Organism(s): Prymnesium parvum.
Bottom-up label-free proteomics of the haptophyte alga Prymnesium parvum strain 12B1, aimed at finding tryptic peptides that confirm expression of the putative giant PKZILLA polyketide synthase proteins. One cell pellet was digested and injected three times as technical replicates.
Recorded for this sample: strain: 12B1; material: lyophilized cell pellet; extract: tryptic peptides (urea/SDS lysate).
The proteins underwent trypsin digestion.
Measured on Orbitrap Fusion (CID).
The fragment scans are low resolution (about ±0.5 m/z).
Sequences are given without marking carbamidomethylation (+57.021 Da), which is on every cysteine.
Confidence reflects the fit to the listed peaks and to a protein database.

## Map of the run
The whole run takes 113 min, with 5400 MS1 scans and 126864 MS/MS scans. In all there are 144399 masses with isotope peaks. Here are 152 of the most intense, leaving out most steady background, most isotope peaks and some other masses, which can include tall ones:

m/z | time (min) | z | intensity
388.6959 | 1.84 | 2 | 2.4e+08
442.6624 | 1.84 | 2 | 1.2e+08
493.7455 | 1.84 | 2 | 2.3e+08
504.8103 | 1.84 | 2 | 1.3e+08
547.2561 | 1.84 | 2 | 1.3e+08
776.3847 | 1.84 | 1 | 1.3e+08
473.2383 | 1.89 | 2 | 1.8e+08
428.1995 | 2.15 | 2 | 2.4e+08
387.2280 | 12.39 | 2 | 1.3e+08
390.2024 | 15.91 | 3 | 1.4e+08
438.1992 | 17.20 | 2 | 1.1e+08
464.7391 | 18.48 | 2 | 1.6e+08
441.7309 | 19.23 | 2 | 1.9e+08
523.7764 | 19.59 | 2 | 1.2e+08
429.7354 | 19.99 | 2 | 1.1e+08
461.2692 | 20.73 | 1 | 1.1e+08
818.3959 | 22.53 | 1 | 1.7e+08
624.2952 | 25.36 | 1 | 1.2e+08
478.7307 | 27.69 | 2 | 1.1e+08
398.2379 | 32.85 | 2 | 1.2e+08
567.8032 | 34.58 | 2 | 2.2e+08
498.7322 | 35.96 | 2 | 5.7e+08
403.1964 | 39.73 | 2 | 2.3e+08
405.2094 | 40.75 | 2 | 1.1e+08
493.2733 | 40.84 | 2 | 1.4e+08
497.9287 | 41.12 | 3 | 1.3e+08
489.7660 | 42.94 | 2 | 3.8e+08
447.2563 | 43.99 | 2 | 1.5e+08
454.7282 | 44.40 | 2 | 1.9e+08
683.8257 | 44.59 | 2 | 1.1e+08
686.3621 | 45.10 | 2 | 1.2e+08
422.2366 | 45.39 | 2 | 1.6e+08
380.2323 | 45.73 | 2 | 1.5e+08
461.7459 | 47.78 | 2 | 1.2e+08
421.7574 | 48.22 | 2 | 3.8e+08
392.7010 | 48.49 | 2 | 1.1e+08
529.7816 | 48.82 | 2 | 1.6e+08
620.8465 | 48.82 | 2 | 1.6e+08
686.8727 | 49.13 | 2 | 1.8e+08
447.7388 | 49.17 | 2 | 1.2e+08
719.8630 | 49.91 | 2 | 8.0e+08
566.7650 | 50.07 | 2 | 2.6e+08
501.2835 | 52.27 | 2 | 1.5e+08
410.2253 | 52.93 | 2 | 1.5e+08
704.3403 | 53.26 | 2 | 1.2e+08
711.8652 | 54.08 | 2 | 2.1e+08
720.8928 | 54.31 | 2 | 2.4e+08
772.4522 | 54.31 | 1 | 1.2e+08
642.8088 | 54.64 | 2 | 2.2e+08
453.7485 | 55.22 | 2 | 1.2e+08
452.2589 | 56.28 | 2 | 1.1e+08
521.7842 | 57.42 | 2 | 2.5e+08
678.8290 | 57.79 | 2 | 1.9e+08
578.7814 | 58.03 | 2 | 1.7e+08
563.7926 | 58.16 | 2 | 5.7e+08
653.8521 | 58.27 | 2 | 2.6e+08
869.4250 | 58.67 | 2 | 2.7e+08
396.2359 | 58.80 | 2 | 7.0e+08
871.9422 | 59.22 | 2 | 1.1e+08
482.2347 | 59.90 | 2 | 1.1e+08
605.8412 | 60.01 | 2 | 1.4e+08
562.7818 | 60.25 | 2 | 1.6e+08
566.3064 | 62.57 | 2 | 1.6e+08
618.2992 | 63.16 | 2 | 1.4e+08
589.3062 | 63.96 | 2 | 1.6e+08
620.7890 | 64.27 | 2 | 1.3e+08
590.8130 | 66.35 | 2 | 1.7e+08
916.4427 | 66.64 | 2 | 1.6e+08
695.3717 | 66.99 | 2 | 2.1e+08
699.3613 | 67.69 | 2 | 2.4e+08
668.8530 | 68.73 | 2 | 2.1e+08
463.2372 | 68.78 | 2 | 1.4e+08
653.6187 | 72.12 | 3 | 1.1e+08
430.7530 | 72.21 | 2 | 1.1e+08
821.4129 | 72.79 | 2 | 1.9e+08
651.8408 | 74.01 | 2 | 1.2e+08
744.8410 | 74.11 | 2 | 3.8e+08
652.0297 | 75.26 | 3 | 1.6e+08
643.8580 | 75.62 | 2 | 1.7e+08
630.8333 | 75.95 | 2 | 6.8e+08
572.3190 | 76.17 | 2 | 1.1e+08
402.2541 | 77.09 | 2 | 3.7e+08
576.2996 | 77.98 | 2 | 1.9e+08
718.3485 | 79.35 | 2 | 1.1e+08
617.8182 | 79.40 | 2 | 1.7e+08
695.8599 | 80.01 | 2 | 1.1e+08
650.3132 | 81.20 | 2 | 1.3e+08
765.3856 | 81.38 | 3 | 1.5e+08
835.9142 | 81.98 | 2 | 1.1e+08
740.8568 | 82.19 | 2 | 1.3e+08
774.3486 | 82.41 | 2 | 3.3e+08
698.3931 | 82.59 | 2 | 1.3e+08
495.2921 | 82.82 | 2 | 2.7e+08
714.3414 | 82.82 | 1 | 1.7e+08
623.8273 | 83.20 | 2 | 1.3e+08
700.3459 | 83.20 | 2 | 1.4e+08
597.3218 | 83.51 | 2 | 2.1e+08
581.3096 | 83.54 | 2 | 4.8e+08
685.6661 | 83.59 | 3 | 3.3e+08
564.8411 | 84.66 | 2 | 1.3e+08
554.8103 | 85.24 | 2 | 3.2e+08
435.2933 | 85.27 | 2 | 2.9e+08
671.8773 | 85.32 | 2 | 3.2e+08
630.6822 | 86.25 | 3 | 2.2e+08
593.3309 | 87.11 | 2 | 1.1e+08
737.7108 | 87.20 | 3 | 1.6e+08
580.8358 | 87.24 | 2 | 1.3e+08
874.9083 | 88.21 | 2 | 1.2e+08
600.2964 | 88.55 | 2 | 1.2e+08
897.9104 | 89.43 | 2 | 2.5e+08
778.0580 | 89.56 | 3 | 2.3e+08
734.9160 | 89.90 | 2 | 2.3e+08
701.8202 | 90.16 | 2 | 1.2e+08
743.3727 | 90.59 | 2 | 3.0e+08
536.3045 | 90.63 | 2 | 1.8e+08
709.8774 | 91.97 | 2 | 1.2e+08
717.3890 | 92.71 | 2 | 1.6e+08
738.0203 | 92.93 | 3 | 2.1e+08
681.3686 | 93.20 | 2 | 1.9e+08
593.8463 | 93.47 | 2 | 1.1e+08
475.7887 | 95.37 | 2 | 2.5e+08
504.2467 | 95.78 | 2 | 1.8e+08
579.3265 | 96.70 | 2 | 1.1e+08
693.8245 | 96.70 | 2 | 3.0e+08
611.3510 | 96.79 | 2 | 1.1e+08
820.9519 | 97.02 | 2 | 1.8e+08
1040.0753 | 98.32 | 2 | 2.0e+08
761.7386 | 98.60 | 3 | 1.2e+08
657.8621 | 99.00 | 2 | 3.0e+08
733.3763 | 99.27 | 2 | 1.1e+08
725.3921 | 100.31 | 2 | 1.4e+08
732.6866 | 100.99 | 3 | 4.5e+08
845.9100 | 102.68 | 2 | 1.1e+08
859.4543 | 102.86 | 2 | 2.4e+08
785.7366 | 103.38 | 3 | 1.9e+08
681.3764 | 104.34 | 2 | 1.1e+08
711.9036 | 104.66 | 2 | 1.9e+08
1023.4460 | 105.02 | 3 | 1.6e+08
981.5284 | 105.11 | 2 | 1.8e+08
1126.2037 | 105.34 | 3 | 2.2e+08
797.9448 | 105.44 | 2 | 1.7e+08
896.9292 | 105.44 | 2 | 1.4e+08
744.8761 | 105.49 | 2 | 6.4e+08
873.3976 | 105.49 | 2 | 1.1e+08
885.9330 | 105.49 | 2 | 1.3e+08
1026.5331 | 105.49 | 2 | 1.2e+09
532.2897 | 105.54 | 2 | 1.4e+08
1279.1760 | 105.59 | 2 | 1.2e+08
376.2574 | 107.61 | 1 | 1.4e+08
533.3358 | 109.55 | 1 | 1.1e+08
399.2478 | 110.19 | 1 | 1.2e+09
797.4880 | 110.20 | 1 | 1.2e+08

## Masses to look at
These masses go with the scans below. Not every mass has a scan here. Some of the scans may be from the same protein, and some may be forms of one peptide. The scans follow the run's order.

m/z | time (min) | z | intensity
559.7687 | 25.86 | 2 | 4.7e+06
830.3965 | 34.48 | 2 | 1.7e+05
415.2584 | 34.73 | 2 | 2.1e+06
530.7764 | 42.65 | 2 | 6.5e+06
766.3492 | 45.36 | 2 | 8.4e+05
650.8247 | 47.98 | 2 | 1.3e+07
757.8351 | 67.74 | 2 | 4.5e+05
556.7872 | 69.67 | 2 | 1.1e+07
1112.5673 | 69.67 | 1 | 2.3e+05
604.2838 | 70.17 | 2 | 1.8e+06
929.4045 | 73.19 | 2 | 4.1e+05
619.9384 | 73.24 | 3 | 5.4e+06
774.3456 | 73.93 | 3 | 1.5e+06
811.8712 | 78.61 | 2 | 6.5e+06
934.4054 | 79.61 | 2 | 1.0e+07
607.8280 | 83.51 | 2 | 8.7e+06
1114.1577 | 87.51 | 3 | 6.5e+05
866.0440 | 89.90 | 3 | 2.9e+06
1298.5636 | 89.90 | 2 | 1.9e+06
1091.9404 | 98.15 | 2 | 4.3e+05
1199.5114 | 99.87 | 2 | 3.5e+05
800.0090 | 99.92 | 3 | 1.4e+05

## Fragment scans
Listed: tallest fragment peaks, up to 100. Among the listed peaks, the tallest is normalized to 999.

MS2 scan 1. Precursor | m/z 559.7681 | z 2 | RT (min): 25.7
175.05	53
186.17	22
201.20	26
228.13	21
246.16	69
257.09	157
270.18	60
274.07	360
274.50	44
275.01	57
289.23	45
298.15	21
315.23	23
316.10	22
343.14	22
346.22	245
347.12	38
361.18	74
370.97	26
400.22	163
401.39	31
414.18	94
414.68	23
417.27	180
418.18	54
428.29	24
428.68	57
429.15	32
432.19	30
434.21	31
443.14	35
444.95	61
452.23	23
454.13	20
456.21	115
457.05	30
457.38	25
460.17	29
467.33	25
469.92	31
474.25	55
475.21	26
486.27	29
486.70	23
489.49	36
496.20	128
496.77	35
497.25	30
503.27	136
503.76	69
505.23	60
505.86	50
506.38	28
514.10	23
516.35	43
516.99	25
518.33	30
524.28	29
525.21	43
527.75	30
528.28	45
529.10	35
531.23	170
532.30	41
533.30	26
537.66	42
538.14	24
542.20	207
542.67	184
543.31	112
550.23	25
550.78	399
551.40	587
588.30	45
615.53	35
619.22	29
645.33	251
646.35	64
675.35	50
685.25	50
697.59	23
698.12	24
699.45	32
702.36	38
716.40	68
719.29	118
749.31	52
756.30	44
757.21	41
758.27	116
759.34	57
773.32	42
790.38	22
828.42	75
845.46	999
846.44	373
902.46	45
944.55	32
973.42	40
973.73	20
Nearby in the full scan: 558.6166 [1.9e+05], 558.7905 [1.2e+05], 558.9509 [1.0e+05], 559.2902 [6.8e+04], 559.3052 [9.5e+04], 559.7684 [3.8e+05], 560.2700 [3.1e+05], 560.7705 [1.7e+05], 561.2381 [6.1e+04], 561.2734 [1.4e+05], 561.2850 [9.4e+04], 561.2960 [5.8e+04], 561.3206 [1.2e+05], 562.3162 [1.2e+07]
Best match: LCSLNNAGNR
Confidence: 99%
Assignments:
175.05	y1
246.16	a2
257.09	b2-NH3
274.07	b2
289.23	y2
343.14	b3-H2O
346.22	y3
361.18	b3
400.22	y4-NH3
401.39	y4-NH3 isotope
414.18	y8-H2O++
417.27	y4
418.18	y4 isotope
456.21	b4-H2O
457.05	b4-H2O isotope
474.25	b4
503.27	y9++
531.23	y5
532.30	y5 isotope
550.78	parent-H2O++
588.30	b5
645.33	y6
646.35	y6 isotope
702.36	b6
758.27	y7
759.34	y7 isotope
773.32	b7
828.42	y8-NH3
845.46	y8
846.44	y8 isotope

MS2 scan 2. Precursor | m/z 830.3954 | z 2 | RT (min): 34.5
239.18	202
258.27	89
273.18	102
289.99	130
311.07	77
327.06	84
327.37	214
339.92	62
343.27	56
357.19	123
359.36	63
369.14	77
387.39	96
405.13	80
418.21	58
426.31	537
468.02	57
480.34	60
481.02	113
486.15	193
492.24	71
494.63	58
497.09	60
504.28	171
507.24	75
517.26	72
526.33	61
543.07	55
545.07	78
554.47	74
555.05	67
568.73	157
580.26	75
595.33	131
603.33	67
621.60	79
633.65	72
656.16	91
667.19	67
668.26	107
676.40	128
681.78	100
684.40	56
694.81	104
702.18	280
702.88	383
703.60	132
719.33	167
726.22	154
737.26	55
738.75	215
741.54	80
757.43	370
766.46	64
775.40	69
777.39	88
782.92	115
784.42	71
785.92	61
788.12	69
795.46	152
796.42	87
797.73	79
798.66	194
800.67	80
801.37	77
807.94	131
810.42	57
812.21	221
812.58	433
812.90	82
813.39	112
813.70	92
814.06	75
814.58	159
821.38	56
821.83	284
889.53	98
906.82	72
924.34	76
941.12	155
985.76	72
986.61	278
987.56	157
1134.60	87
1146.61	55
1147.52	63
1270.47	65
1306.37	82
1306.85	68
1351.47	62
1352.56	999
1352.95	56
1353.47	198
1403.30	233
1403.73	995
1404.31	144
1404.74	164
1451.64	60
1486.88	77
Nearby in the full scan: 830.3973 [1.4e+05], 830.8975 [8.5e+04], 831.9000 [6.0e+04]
Best match: KQPCCPGLVQTTDR
Confidence: 99%
Assignments:
239.18	b2-H2O
273.18	y2-NH3
289.99	y2
486.15	a4
492.24	y4
497.09	b4-NH3
603.33	y5-NH3
656.16	b5-H2O
702.18	y12++ or y6-NH3
719.33	y6
757.43	y13-H2O++
766.46	y13++
810.42	b7-H2O
821.38	parent-H2O++
889.53	y8
924.34	b8-NH3
986.61	y9
987.56	y9 isotope
1146.61	y10
1306.37	y11
1352.56	b12-H2O
1403.73	y12

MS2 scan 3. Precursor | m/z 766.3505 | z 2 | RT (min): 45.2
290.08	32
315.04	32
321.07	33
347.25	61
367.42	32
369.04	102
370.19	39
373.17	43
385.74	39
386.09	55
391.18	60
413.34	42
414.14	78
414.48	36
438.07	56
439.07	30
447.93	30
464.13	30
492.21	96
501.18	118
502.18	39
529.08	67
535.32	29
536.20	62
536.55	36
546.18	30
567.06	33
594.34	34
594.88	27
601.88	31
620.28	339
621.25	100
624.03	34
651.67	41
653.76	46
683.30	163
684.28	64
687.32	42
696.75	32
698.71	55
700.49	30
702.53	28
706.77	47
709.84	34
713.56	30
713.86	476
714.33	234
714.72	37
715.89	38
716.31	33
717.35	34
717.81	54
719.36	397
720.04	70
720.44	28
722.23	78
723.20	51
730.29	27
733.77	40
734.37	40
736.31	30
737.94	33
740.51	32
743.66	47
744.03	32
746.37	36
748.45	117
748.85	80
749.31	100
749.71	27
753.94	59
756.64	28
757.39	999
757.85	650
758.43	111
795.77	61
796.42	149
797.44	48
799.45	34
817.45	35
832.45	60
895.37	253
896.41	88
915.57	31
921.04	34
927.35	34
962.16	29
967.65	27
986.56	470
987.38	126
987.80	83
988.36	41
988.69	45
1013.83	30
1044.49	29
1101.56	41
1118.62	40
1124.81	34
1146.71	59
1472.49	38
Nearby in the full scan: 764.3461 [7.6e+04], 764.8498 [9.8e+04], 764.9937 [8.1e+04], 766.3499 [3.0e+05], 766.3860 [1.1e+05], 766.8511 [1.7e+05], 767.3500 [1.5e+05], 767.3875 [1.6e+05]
Against scan 2, this peptide measures about 128.09 Da lighter. Recurring here: that scan's y2, y4, y6 and y9.
Best match: QPCCPGLVQTTDR
Confidence: 99%
Assignments:
290.08	y2
369.04	b3-NH3
373.17	y3-H2O
386.09	b3
391.18	y3
492.21	y4
529.08	b4-NH3
546.18	b4
620.28	y5
621.25	y5 isotope
683.30	b6-NH3
684.28	b6-NH3 isotope
719.36	y6
757.39	parent-H2O++
796.42	b7-NH3
797.44	b7-NH3 isotope
832.45	y7
895.37	b8-NH3
896.41	b8-NH3 isotope
986.56	y9
987.38	y9 isotope

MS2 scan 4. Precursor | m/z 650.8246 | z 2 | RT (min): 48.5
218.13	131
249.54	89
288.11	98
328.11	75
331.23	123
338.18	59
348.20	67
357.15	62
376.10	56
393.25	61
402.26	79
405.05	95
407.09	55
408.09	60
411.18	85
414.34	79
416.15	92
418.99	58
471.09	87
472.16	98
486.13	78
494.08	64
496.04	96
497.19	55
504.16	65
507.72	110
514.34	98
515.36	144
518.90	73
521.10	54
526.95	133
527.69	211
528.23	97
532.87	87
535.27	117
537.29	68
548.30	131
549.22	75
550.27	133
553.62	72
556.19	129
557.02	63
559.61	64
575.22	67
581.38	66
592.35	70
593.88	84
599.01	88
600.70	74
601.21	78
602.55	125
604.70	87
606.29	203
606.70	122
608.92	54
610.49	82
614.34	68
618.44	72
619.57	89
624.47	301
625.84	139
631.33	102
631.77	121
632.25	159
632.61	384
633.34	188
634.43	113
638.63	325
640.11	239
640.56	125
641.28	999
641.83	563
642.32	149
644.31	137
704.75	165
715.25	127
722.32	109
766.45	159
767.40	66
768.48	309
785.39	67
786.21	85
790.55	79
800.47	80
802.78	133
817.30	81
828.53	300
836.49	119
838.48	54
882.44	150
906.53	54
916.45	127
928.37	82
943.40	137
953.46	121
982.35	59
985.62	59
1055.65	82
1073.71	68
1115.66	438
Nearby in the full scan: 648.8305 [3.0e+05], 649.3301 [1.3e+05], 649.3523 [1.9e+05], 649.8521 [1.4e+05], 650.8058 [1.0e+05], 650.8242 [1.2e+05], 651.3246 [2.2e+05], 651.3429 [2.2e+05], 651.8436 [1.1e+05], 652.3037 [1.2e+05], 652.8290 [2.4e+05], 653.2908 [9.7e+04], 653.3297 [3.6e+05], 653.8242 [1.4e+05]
Best match: NAGDDANQLALAK
Confidence: 99%
Assignments:
218.13	y2
331.23	y3
402.26	y4
515.36	y5
593.88	y12++
641.83	parent-H2O++
786.21	b8
828.53	y8
882.44	b9-NH3
943.40	y9
953.46	b10-NH3
1115.66	y11

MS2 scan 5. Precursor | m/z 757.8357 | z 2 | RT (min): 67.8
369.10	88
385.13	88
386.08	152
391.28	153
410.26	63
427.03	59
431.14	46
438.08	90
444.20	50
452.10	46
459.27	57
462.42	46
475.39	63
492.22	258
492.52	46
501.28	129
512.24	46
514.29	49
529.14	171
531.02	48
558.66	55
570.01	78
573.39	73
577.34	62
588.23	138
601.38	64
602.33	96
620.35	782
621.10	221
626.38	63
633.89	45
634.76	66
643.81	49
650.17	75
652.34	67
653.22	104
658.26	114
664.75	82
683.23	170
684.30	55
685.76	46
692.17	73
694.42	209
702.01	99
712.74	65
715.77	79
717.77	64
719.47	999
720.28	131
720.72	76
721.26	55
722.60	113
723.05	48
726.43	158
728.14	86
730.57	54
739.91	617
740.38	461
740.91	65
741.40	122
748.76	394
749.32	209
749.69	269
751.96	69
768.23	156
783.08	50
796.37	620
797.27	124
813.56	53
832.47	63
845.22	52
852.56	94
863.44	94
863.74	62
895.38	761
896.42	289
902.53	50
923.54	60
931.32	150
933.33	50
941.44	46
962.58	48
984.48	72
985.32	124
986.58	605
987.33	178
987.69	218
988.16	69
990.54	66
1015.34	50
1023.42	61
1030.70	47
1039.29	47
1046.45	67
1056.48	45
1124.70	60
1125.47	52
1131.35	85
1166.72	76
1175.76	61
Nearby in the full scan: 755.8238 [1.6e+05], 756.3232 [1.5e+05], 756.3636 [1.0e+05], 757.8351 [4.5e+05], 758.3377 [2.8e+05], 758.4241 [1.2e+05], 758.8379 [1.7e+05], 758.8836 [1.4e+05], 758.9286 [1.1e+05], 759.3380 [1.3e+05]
Relative to scan 3, the neutral mass is about 17.03 Da lighter. Recurring here: scan 3's y3, y4, y5, y6, y7 and y9. Shifted by that mass: scan 3's b3 to 369.10, b4 to 529.14.
Best match: (pyro)-QPCCPGLVQTTDR
Confidence: 99%
Assignments:
369.10	b3
391.28	y3
492.22	y4
501.28	a4
512.24	b4-NH3
529.14	b4
602.33	y5-H2O
620.35	y5
626.38	b5
683.23	b6
684.30	b6 isotope
719.47	y6
720.28	y6 isotope
748.76	parent-H2O++
796.37	b7
797.27	b7 isotope
832.47	y7
895.38	b8
896.42	b8 isotope
986.58	y9
1023.42	b9

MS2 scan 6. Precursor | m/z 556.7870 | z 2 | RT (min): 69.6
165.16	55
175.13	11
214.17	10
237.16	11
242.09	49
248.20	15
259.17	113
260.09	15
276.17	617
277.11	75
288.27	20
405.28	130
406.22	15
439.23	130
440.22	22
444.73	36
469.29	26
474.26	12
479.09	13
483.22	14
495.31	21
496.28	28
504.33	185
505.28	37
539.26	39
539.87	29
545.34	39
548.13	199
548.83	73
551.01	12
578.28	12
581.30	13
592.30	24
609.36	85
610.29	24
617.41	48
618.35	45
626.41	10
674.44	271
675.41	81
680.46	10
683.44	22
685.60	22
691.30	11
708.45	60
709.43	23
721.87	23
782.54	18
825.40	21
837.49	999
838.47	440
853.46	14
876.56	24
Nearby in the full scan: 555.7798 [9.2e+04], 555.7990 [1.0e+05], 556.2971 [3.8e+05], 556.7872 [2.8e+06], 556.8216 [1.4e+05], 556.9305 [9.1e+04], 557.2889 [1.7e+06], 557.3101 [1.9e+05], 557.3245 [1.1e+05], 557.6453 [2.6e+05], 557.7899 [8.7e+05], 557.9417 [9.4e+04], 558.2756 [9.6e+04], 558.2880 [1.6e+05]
Best match: FQYGLVETR
Confidence: 99%
Assignments:
175.13	y1
259.17	b2-NH3 or y2-NH3
276.17	y2 or b2
405.28	y3
406.22	y3 isotope
439.23	b3
440.22	b3 isotope
496.28	b4
504.33	y4
505.28	y4 isotope
548.13	parent-H2O++
592.30	b5-NH3
609.36	b5
610.29	b5 isotope
617.41	y5
674.44	y6
675.41	y6 isotope
708.45	b6
709.43	b6 isotope
837.49	y7
838.47	y7 isotope

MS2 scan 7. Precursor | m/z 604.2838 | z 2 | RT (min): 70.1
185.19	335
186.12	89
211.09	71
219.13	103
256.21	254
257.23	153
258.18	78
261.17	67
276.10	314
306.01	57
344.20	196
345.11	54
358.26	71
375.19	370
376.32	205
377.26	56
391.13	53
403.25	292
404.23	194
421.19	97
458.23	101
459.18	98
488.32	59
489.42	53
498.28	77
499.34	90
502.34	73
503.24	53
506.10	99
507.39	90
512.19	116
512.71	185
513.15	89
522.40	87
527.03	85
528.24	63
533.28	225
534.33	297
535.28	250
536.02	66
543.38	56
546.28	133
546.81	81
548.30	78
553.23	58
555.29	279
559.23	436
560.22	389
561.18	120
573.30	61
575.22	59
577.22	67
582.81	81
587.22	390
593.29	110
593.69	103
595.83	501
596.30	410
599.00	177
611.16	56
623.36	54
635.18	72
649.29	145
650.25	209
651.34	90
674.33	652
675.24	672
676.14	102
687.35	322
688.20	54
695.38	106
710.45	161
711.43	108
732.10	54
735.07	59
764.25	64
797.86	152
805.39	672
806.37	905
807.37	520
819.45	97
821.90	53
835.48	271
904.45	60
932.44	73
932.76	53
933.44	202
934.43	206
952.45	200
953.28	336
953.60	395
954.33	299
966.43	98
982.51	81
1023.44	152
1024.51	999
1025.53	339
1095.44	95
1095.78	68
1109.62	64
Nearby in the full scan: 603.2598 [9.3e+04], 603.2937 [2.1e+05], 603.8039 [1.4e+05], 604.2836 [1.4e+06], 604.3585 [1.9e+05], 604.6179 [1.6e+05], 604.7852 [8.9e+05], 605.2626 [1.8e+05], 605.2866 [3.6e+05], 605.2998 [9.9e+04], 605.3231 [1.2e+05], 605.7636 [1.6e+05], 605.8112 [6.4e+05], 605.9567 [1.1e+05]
Best match: LAAFMDPADEK
Confidence: 99%
Assignments:
185.19	b2
256.21	b3
276.10	y2
391.13	y3
403.25	b4
534.33	b5
559.23	y5
649.29	b6
674.33	y6
805.39	y7
904.45	a9
932.44	b9
934.43	y8-H2O
952.45	y8
1023.44	y9

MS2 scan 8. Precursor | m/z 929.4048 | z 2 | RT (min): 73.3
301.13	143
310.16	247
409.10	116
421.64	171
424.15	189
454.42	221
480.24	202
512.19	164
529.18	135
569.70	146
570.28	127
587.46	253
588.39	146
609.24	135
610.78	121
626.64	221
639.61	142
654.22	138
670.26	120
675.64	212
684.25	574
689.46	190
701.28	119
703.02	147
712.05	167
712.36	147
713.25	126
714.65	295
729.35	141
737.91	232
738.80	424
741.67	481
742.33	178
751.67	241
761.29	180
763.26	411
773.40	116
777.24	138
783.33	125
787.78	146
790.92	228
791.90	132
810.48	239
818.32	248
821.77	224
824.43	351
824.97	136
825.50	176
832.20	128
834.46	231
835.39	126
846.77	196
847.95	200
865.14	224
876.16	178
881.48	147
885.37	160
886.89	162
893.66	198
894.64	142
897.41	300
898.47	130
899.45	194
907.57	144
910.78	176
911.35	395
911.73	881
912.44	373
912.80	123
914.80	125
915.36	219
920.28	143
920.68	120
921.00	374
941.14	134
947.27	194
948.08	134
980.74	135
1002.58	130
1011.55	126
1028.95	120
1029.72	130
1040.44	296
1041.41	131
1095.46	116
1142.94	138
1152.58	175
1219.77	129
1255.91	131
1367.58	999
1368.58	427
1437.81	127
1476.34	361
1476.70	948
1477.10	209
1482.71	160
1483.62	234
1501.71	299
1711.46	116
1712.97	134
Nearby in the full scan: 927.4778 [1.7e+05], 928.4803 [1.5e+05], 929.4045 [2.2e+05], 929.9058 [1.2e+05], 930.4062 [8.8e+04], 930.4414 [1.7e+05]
Best match: FEVDPTENYHNYAMK
Confidence: 99%
Assignments:
512.19	y4
570.28	b5-H2O
609.24	y5-NH3
684.25	y11++
689.46	b6
741.67	y12++
763.26	y6
818.32	b7
915.36	b8-NH3
920.28	parent-H2O++
1040.44	y8
1041.41	y8 isotope
1095.46	b9
1367.58	y11
1368.58	y11 isotope
1482.71	y12

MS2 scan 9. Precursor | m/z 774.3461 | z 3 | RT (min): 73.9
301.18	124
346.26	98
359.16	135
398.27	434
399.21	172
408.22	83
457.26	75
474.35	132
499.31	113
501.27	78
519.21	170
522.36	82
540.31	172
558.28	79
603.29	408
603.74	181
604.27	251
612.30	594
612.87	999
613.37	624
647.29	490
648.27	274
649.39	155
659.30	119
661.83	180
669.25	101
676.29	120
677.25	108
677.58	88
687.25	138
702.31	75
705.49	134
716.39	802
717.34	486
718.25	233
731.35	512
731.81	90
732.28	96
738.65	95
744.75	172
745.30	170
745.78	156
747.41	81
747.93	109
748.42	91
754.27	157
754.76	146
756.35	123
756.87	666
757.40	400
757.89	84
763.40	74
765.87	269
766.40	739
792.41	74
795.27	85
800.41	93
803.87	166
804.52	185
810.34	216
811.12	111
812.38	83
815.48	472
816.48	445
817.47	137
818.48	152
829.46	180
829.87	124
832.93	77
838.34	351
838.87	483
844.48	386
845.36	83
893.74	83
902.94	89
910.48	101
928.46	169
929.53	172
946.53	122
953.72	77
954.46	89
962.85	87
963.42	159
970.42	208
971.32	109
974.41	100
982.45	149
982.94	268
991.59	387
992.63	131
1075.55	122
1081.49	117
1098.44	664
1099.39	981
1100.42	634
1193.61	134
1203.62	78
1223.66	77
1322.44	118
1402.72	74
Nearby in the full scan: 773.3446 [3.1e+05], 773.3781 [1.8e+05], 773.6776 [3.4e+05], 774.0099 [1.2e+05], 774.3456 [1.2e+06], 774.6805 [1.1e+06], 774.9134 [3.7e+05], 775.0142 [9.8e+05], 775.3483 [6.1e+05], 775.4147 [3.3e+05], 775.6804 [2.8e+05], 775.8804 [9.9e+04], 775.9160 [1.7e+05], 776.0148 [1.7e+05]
Best match: GSDVCQYCQPPTIVGCTPPGK
Confidence: 99%
Assignments:
301.18	y3
359.16	b4
398.27	y4
408.22	y8++
499.31	y5
501.27	b5-H2O
519.21	b5
612.30	y12++
647.29	b6
648.27	b6 isotope
659.30	y6
716.39	y7
717.34	y7 isotope
756.35	y14++
792.41	b7-H2O
810.34	b7
815.48	y8
838.34	y15++
902.94	b16-H2O++
910.48	y9-H2O
928.46	y9
953.72	b17-H2O++
970.42	b8
971.32	b8 isotope
982.45	y17++
1098.44	b9
1223.66	y12

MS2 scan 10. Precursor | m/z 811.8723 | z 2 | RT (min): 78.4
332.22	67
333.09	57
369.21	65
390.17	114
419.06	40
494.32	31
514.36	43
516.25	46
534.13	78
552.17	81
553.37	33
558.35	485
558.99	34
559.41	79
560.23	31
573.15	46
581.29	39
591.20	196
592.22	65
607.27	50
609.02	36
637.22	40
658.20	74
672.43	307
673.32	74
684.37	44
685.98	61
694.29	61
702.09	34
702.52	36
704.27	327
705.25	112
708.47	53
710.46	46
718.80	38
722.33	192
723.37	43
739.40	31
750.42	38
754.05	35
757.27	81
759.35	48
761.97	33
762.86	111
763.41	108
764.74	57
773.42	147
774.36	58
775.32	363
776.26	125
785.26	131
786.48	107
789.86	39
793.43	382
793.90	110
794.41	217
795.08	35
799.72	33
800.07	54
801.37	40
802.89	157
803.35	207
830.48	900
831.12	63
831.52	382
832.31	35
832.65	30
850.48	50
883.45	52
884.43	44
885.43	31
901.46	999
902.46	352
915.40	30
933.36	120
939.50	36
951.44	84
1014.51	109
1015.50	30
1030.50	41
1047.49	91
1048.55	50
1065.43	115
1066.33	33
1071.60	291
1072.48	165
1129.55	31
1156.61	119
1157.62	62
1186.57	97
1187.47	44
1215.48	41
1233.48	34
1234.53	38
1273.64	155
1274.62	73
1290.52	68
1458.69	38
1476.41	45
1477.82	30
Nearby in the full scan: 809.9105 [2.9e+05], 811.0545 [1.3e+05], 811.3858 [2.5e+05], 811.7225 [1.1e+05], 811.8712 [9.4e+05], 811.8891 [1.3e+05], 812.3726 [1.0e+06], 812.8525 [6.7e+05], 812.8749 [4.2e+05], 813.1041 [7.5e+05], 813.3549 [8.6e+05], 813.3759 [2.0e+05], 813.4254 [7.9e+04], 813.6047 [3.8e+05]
Best match: EGYSDGLAGTNPAGWK
Confidence: 99%
Assignments:
332.22	b3-H2O
390.17	y3
534.13	b5-H2O
552.17	b5
553.37	b5 isotope
558.35	y5
581.29	a6
591.20	b6-H2O
672.43	y6
673.32	y6 isotope
694.29	a7
704.27	b7-H2O
705.25	b7-H2O isotope
722.33	b7
723.37	b7 isotope
773.42	y7
774.36	y7 isotope
775.32	b8-H2O
776.26	b8-H2O isotope
793.43	b8
802.89	parent-H2O++
830.48	y8
850.48	b9
883.45	y9-H2O
901.46	y9
902.46	y9 isotope
933.36	b10-H2O
951.44	b10
1014.51	y10
1015.50	y10 isotope
1047.49	b11-H2O
1065.43	b11
1066.33	b11 isotope
1071.60	y11
1072.48	y11 isotope
1186.57	y12
1187.47	y12 isotope
1215.48	b13-H2O
1233.48	b13
1273.64	y13
1274.62	y13 isotope
1290.52	b14
1458.69	b15-H2O

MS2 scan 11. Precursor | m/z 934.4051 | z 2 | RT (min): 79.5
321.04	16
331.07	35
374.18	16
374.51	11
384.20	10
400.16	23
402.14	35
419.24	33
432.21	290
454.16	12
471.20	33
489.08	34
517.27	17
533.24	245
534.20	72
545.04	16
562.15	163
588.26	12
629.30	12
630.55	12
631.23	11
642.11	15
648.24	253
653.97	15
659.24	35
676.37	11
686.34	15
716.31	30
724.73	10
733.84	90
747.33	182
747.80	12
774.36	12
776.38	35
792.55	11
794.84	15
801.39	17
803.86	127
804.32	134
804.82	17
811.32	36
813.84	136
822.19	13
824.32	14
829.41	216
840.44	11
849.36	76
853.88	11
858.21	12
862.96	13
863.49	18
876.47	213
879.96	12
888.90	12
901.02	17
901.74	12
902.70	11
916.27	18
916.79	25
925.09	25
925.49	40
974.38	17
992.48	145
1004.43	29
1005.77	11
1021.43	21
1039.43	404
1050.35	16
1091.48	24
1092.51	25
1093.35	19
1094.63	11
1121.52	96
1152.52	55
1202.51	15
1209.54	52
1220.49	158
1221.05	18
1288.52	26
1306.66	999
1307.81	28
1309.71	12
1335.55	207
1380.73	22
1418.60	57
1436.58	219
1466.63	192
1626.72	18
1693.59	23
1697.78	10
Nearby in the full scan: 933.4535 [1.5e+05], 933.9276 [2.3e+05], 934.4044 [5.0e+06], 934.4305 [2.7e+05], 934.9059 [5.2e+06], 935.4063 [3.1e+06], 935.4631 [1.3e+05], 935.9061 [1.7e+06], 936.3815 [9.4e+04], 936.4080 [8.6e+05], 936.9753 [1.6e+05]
Best match: GLACCPGLYEVDTPCR
Confidence: 99%
Assignments:
402.14	b4
432.21	y3
533.24	y4
562.15	b5
648.24	y5
659.24	b6
716.31	b7
733.84	y12++
747.33	y6
811.32	b8-H2O
813.84	y13++
829.41	b8
849.36	y14++
876.47	y7
925.49	parent-H2O++
992.48	b9
1021.43	y8-H2O
1039.43	y8
1121.52	b10
1152.52	y9
1209.54	y10
1220.49	b11
1288.52	y11-H2O
1306.66	y11
1307.81	y11 isotope
1335.55	b12
1418.60	b13-H2O
1436.58	b13
1466.63	y12
1693.59	b15

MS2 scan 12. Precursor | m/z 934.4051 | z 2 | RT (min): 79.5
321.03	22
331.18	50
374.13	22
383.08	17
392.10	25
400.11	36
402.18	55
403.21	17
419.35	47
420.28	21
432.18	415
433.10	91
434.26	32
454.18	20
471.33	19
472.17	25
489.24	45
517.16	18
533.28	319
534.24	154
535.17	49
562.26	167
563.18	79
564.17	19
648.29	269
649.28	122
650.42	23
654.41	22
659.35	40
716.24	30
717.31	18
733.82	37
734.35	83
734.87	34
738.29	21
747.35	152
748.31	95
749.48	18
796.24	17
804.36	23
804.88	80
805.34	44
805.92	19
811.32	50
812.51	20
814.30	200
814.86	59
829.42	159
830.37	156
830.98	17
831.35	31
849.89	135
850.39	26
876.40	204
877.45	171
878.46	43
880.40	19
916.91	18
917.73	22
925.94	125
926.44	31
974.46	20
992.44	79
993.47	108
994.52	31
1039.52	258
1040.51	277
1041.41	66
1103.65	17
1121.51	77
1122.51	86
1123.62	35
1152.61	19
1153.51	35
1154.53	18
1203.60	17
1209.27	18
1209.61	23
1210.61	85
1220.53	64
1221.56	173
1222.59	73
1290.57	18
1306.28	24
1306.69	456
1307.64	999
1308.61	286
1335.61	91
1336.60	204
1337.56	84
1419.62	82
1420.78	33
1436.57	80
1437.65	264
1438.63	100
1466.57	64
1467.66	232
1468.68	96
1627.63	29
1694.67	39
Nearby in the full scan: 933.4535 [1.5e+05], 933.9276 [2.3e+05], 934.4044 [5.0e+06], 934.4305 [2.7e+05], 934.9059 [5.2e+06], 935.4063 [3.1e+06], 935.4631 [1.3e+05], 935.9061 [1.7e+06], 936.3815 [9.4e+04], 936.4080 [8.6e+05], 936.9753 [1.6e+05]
Same precursor as scan 11 and at about the same time. Recurring here: scan 11's y5, y6, y7, y8, y10, y11, y12 and y12++.
Best match: GLACCPGLYEVDTPCR
Confidence: 99%
Assignments:
374.13	a4
402.18	b4
403.21	b4 isotope
432.18	y3
433.10	y3 isotope
533.28	y4
562.26	b5
563.18	b5 isotope
648.29	y5
649.28	y5 isotope
659.35	b6
716.24	b7
733.82	y12++
747.35	y6
748.31	y6 isotope
804.88	y13-H2O++
811.32	b8-H2O
812.51	b8-H2O isotope
829.42	b8
876.40	y7
974.46	b9-H2O
992.44	b9
1039.52	y8
1121.51	b10
1209.61	y10
1220.53	b11
1306.69	y11
1307.64	a12
1335.61	b12
1436.57	b13
1466.57	y12

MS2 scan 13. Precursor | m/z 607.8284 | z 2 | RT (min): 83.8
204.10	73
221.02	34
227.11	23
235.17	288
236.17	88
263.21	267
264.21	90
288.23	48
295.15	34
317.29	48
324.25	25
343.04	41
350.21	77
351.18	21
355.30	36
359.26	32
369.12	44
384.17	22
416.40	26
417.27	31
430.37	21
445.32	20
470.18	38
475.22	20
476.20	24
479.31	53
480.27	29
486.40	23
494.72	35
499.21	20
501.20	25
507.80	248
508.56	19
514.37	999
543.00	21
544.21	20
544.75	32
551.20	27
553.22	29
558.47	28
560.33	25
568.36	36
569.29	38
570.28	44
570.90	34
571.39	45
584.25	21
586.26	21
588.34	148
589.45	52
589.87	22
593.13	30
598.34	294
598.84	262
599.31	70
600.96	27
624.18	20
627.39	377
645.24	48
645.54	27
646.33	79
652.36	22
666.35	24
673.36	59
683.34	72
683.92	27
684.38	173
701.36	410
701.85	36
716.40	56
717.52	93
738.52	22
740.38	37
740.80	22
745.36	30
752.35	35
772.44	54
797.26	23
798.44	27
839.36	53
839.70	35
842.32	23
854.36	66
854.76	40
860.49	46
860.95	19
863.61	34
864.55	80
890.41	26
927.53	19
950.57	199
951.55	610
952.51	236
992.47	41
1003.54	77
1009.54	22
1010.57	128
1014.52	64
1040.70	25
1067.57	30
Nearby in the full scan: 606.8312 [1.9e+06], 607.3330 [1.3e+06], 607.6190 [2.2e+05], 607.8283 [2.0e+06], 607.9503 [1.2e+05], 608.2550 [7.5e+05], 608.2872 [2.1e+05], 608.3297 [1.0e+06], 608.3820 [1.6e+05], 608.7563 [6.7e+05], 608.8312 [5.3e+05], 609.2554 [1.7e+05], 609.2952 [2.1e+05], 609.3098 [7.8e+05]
Best match: VTCNLLPELR
Confidence: 99%
Assignments:
288.23	y2
417.27	y3
475.22	b4
507.80	y8++
514.37	y4
570.28	b5-H2O
588.34	b5
589.45	b5 isotope
598.84	parent-H2O++
627.39	y5
683.34	b6-H2O
684.38	b6-NH3
701.36	b6
740.38	y6
798.44	b7
927.53	b8
1014.52	y8

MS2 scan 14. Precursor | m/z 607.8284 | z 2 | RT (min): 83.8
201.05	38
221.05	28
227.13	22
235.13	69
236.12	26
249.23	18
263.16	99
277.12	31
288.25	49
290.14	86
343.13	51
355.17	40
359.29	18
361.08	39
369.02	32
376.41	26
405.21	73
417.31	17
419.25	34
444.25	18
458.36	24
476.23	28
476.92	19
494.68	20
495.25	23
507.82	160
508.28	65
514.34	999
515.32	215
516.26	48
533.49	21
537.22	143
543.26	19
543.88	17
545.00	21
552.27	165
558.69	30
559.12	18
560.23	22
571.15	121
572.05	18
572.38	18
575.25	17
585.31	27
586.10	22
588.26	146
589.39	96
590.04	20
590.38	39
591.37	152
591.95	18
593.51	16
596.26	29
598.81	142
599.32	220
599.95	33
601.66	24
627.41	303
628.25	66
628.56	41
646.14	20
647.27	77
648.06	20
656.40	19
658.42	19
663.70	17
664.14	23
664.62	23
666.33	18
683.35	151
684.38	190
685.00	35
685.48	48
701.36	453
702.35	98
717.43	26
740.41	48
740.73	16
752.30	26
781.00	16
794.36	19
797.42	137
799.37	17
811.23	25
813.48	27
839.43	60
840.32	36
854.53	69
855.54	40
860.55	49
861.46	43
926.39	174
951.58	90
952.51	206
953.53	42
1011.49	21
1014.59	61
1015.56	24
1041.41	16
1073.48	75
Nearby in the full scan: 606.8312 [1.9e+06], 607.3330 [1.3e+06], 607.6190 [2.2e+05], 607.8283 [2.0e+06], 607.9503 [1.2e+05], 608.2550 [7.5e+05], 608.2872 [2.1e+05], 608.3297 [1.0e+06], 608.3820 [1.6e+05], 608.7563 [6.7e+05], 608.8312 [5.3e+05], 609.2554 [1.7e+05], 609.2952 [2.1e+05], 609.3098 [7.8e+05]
Same precursor as scan 13 and at about the same time. Recurring here: that scan's b5, b6, y2, y4, y5, y6, y8 and y8++.
Best match: VTCNLLPELR
Confidence: 99%
Assignments:
201.05	b2
288.25	y2
343.13	b3-H2O
361.08	b3
507.82	y8++
514.34	y4
515.32	y4 isotope
571.15	b5-NH3
572.05	b5-NH3 isotope
588.26	b5
598.81	parent-H2O++
627.41	y5
628.25	y5 isotope
683.35	b6-H2O
684.38	b6-NH3
701.36	b6
702.35	b6 isotope
740.41	y6
854.53	y7
855.54	y7 isotope
1014.59	y8
1015.56	y8 isotope

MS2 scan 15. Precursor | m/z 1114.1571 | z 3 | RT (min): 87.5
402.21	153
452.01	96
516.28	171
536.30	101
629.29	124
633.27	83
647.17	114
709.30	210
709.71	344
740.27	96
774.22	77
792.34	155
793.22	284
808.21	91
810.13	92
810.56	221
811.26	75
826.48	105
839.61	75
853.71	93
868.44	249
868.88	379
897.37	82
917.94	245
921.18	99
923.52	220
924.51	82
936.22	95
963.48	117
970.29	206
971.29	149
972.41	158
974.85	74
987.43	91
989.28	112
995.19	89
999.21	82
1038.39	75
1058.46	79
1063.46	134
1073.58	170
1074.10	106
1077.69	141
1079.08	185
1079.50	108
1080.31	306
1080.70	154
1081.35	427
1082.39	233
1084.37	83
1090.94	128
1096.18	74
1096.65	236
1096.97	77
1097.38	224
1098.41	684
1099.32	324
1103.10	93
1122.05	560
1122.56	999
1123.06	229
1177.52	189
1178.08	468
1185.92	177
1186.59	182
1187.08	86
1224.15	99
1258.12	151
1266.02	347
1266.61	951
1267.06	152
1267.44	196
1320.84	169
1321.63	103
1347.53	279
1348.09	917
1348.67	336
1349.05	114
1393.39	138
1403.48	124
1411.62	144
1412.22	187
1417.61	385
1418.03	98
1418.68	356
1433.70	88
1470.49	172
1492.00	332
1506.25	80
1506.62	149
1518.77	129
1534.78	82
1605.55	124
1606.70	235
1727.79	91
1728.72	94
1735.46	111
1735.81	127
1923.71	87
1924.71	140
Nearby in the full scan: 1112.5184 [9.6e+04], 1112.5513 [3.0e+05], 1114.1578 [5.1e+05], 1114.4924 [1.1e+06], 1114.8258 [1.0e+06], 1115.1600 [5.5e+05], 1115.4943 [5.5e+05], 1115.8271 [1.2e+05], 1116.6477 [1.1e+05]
Compared with scan 9, the neutral mass is about 1019.43 Da heavier. The peaks in common include that scan's b6, b7, b8 and b9. Moved by the same mass, divided by the ion's charge: that scan's y3 to 1320.84 (y12 here), y4 to 1417.61 (y13 here), y7 to 1735.81 (y16 here), y8++ to 917.94 (y17++ here), y12++ to 1122.05 (y21++ here).
Best match: GSDVCQYCQPPTIVGCTPPGKDMFENPTGK
Confidence: 99%
Assignments:
402.21	y4
516.28	y5
629.29	b6-H2O
647.17	b6
709.71	y13++
774.22	y7-H2O
792.34	y7
793.22	b7-NH3
810.13	b7
839.61	y15++
868.88	y16++
917.94	y17++
923.52	y8
924.51	y8 isotope
970.29	b8
971.29	b8 isotope
974.85	y18++
1038.39	y9
1073.58	y20++
1079.08	b20-H2O++
1080.31	b9-H2O
1081.35	b9-NH3
1082.39	b9-NH3 isotope
1098.41	b9
1099.32	b9 isotope
1122.05	y21++
1266.02	y23++
1320.84	y12
1348.09	y24++
1348.67	b24++
1393.39	b12
1411.62	y25++
1417.61	y13
1470.49	b26++
1492.00	y26++
1506.62	b13
1518.77	y14 or b27++
1605.55	b14
1735.81	y16
1923.71	b17

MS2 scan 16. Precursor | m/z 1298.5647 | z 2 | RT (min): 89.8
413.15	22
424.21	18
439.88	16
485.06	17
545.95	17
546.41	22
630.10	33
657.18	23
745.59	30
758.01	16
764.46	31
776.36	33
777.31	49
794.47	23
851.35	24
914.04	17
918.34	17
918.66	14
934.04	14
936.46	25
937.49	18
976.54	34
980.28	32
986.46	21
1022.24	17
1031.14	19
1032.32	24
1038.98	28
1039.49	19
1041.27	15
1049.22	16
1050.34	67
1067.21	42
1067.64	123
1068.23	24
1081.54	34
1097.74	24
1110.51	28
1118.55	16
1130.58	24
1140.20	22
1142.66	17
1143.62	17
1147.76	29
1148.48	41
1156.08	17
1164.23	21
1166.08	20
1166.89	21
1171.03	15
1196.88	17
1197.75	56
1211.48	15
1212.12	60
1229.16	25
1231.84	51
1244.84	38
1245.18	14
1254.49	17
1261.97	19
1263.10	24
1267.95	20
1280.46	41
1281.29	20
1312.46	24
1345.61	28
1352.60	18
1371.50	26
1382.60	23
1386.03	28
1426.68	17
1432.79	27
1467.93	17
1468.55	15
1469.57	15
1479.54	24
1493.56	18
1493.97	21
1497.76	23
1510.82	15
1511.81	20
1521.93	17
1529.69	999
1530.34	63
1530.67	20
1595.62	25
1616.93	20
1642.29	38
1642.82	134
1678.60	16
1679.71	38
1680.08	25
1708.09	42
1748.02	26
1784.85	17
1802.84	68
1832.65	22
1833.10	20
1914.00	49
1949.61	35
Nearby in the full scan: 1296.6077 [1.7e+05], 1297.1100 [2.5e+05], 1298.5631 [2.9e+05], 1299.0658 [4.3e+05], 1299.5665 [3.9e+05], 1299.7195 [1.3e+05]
Best match: GTDVCNFCIPSTYTESGGTYAPAK
Confidence: 99%
Assignments:
630.10	b6-NH3
764.46	y8
776.36	b7-H2O
777.31	b7-NH3
794.47	b7
851.35	y9
936.46	b8-H2O
937.49	b8-H2O isotope
1050.34	b9-NH3
1067.64	b9
1081.54	y11
1345.61	y13
1432.79	y14
1497.76	b13-H2O
1511.81	y15-H2O
1529.69	y15
1642.82	y16
1802.84	y17
1832.65	b16

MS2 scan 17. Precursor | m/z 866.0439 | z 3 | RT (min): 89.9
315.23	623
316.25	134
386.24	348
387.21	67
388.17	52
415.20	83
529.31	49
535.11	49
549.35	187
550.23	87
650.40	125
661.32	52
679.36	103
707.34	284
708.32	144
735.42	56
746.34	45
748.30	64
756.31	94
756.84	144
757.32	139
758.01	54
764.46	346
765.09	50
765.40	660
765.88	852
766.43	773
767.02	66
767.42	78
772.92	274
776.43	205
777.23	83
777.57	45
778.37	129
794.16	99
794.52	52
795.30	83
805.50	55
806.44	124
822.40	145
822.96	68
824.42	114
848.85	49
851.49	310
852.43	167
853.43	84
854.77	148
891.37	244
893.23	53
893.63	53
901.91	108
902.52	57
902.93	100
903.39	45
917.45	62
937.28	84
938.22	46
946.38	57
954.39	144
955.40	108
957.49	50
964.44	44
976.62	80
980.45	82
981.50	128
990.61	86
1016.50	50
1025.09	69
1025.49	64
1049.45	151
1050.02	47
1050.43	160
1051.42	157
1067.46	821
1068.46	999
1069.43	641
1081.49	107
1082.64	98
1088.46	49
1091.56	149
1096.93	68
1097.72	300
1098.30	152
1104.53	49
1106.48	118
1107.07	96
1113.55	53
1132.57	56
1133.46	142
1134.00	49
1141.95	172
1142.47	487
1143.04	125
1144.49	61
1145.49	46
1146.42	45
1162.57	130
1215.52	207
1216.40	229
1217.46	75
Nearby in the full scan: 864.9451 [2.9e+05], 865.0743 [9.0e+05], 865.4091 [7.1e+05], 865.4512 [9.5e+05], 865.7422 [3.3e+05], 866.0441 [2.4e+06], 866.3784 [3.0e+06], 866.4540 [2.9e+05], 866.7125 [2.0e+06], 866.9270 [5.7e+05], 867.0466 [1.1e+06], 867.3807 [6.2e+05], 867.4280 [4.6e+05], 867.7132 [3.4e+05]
The same neutral mass as scan 16, at another charge and at about the same time. Recurring here: that scan's b9, y8, y9 and y11.
Best match: GTDVCNFCIPSTYTESGGTYAPAK
Confidence: 99%
Assignments:
315.23	y3
386.24	y4
387.21	y4 isotope
549.35	y5
550.23	y5 isotope
650.40	y6
707.34	y7
708.32	y7 isotope
764.46	y8
765.40	y15++
776.43	b7-H2O
777.23	b7-H2O isotope
822.40	y16++
851.49	y9
852.43	y9 isotope
901.91	y17++
954.39	b8
955.40	b8 isotope
980.45	y10
1049.45	b9-H2O
1050.43	b9-NH3
1067.46	b9
1081.49	y11
1096.93	b20-H2O++

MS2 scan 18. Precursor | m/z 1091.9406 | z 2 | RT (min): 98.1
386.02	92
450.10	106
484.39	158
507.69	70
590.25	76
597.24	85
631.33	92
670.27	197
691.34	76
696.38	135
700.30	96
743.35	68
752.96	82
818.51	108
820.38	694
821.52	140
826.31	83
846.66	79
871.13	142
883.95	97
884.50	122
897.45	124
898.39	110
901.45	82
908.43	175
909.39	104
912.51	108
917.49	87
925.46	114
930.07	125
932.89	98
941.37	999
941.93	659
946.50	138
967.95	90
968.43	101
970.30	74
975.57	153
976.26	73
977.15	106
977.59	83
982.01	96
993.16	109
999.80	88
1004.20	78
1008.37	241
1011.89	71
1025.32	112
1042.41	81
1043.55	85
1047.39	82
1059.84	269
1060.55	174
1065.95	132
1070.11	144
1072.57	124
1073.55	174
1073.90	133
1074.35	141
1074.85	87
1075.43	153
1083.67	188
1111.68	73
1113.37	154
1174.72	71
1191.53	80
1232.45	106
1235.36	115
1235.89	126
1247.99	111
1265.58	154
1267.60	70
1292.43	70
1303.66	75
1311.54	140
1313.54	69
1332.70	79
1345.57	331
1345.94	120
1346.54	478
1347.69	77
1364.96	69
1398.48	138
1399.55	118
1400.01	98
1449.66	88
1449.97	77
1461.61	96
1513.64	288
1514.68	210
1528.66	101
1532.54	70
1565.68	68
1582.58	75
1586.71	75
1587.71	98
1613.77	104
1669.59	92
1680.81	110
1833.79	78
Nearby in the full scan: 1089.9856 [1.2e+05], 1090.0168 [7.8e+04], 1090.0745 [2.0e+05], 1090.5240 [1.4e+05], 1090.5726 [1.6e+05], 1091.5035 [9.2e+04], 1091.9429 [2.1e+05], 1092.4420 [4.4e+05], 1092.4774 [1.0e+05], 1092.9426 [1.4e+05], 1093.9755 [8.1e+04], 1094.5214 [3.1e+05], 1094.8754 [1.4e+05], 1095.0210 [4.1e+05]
Best match: WDPDGVDYYM(ox)NDVFM(ox)QR
Confidence: 99%
Assignments:
450.10	y3
597.24	y4
670.27	b6
696.38	y5
908.43	y7-NH3
909.39	y7-NH3 isotope
925.46	y7
941.37	y15++
1072.57	y8
1111.68	b9
1235.36	y9
1398.48	y10
1399.55	y10 isotope
1513.64	y11
1514.68	y11 isotope
1586.71	b13
1669.59	y13

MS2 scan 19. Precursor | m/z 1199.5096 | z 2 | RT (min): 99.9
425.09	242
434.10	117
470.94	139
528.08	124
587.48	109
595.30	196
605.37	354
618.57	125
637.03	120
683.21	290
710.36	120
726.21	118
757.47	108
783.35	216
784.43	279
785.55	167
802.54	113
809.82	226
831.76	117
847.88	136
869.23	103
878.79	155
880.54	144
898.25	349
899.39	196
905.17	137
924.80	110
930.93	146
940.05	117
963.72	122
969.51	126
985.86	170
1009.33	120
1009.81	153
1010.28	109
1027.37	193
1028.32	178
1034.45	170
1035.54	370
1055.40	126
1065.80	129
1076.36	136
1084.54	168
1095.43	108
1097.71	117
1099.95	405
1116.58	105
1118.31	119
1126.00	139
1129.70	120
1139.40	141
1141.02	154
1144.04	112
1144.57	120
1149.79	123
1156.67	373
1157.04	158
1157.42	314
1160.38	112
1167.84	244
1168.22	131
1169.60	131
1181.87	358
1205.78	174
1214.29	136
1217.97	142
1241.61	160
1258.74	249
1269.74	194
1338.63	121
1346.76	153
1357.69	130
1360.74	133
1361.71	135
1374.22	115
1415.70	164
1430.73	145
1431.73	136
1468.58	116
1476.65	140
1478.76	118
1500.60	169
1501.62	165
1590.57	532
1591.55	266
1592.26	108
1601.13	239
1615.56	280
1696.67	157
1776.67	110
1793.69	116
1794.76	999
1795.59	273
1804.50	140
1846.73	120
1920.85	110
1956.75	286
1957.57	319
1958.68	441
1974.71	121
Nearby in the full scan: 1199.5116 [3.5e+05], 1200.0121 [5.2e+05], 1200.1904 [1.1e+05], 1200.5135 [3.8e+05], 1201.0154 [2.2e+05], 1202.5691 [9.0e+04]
Best match: LSLQYGM(ox)CCIEEDTSGLYDK
Confidence: 99%
Assignments:
425.09	y3
595.30	y5
605.37	b5
783.35	y7
898.25	y8
899.39	y8 isotope
969.51	b8
1027.37	y9
1099.95	y18++
1156.67	y10
1269.74	y11
1500.60	b12
1501.62	b12 isotope
1615.56	b13
1776.67	y15-NH3
1793.69	y15
1956.75	y16
1957.57	y16 isotope

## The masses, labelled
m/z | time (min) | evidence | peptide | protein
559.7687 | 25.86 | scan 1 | LCSLNNAGNR | GH16 domain-containing protein (A0AB34JCJ9)
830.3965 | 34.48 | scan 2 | KQPCCPGLVQTTDR | GH16 domain-containing protein (A0AB34JCJ9)
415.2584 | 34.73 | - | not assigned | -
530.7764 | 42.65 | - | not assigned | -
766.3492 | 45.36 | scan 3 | QPCCPGLVQTTDR | GH16 domain-containing protein (A0AB34JCJ9)
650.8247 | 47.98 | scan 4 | NAGDDANQLALAK | GH16 domain-containing protein (A0AB34JCJ9)
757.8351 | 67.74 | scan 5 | (pyro)-QPCCPGLVQTTDR | GH16 domain-containing protein (A0AB34JCJ9)
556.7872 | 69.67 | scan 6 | FQYGLVETR | GH16 domain-containing protein (A0AB34JCJ9)
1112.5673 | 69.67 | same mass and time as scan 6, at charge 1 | FQYGLVETR | GH16 domain-containing protein (A0AB34JCJ9)
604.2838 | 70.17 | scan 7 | LAAFMDPADEK | GH16 domain-containing protein (A0AB34JCJ9)
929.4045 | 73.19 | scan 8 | FEVDPTENYHNYAMK | GH16 domain-containing protein (A0AB34JCJ9)
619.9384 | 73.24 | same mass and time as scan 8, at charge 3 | FEVDPTENYHNYAMK | GH16 domain-containing protein (A0AB34JCJ9)
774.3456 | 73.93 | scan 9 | GSDVCQYCQPPTIVGCTPPGK | GH16 domain-containing protein (A0AB34JCJ9)
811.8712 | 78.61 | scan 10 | EGYSDGLAGTNPAGWK | GH16 domain-containing protein (A0AB34JCJ9)
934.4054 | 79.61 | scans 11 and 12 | GLACCPGLYEVDTPCR | GH16 domain-containing protein (A0AB34JCJ9)
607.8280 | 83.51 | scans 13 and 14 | VTCNLLPELR | GH16 domain-containing protein (A0AB34JCJ9)
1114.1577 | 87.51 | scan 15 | GSDVCQYCQPPTIVGCTPPGKDMFENPTGK | GH16 domain-containing protein (A0AB34JCJ9)
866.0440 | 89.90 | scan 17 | GTDVCNFCIPSTYTESGGTYAPAK | GH16 domain-containing protein (A0AB34JCJ9)
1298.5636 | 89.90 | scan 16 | GTDVCNFCIPSTYTESGGTYAPAK | GH16 domain-containing protein (A0AB34JCJ9)
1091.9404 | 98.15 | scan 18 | WDPDGVDYYM(ox)NDVFM(ox)QR | GH16 domain-containing protein (A0AB34JCJ9)
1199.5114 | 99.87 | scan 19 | LSLQYGM(ox)CCIEEDTSGLYDK | GH16 domain-containing protein (A0AB34JCJ9)
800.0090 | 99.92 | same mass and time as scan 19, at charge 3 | LSLQYGM(ox)CCIEEDTSGLYDK | GH16 domain-containing protein (A0AB34JCJ9)

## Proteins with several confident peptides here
- Scans 1, 2, 3, 4, 5, 6, 7, 8, 9, 10, 11, 12, 13, 14, 15, 16, 17, 18 and 19: 15 peptides of GH16 domain-containing protein (AB1Y20_003071, A0AB34JCJ9). These scans cover residues 149-208, 211-234, 309-319, 355-363, 472-503, 603-612, 617-629, 649-658, 677-696 and 736-751 of its 767 residues.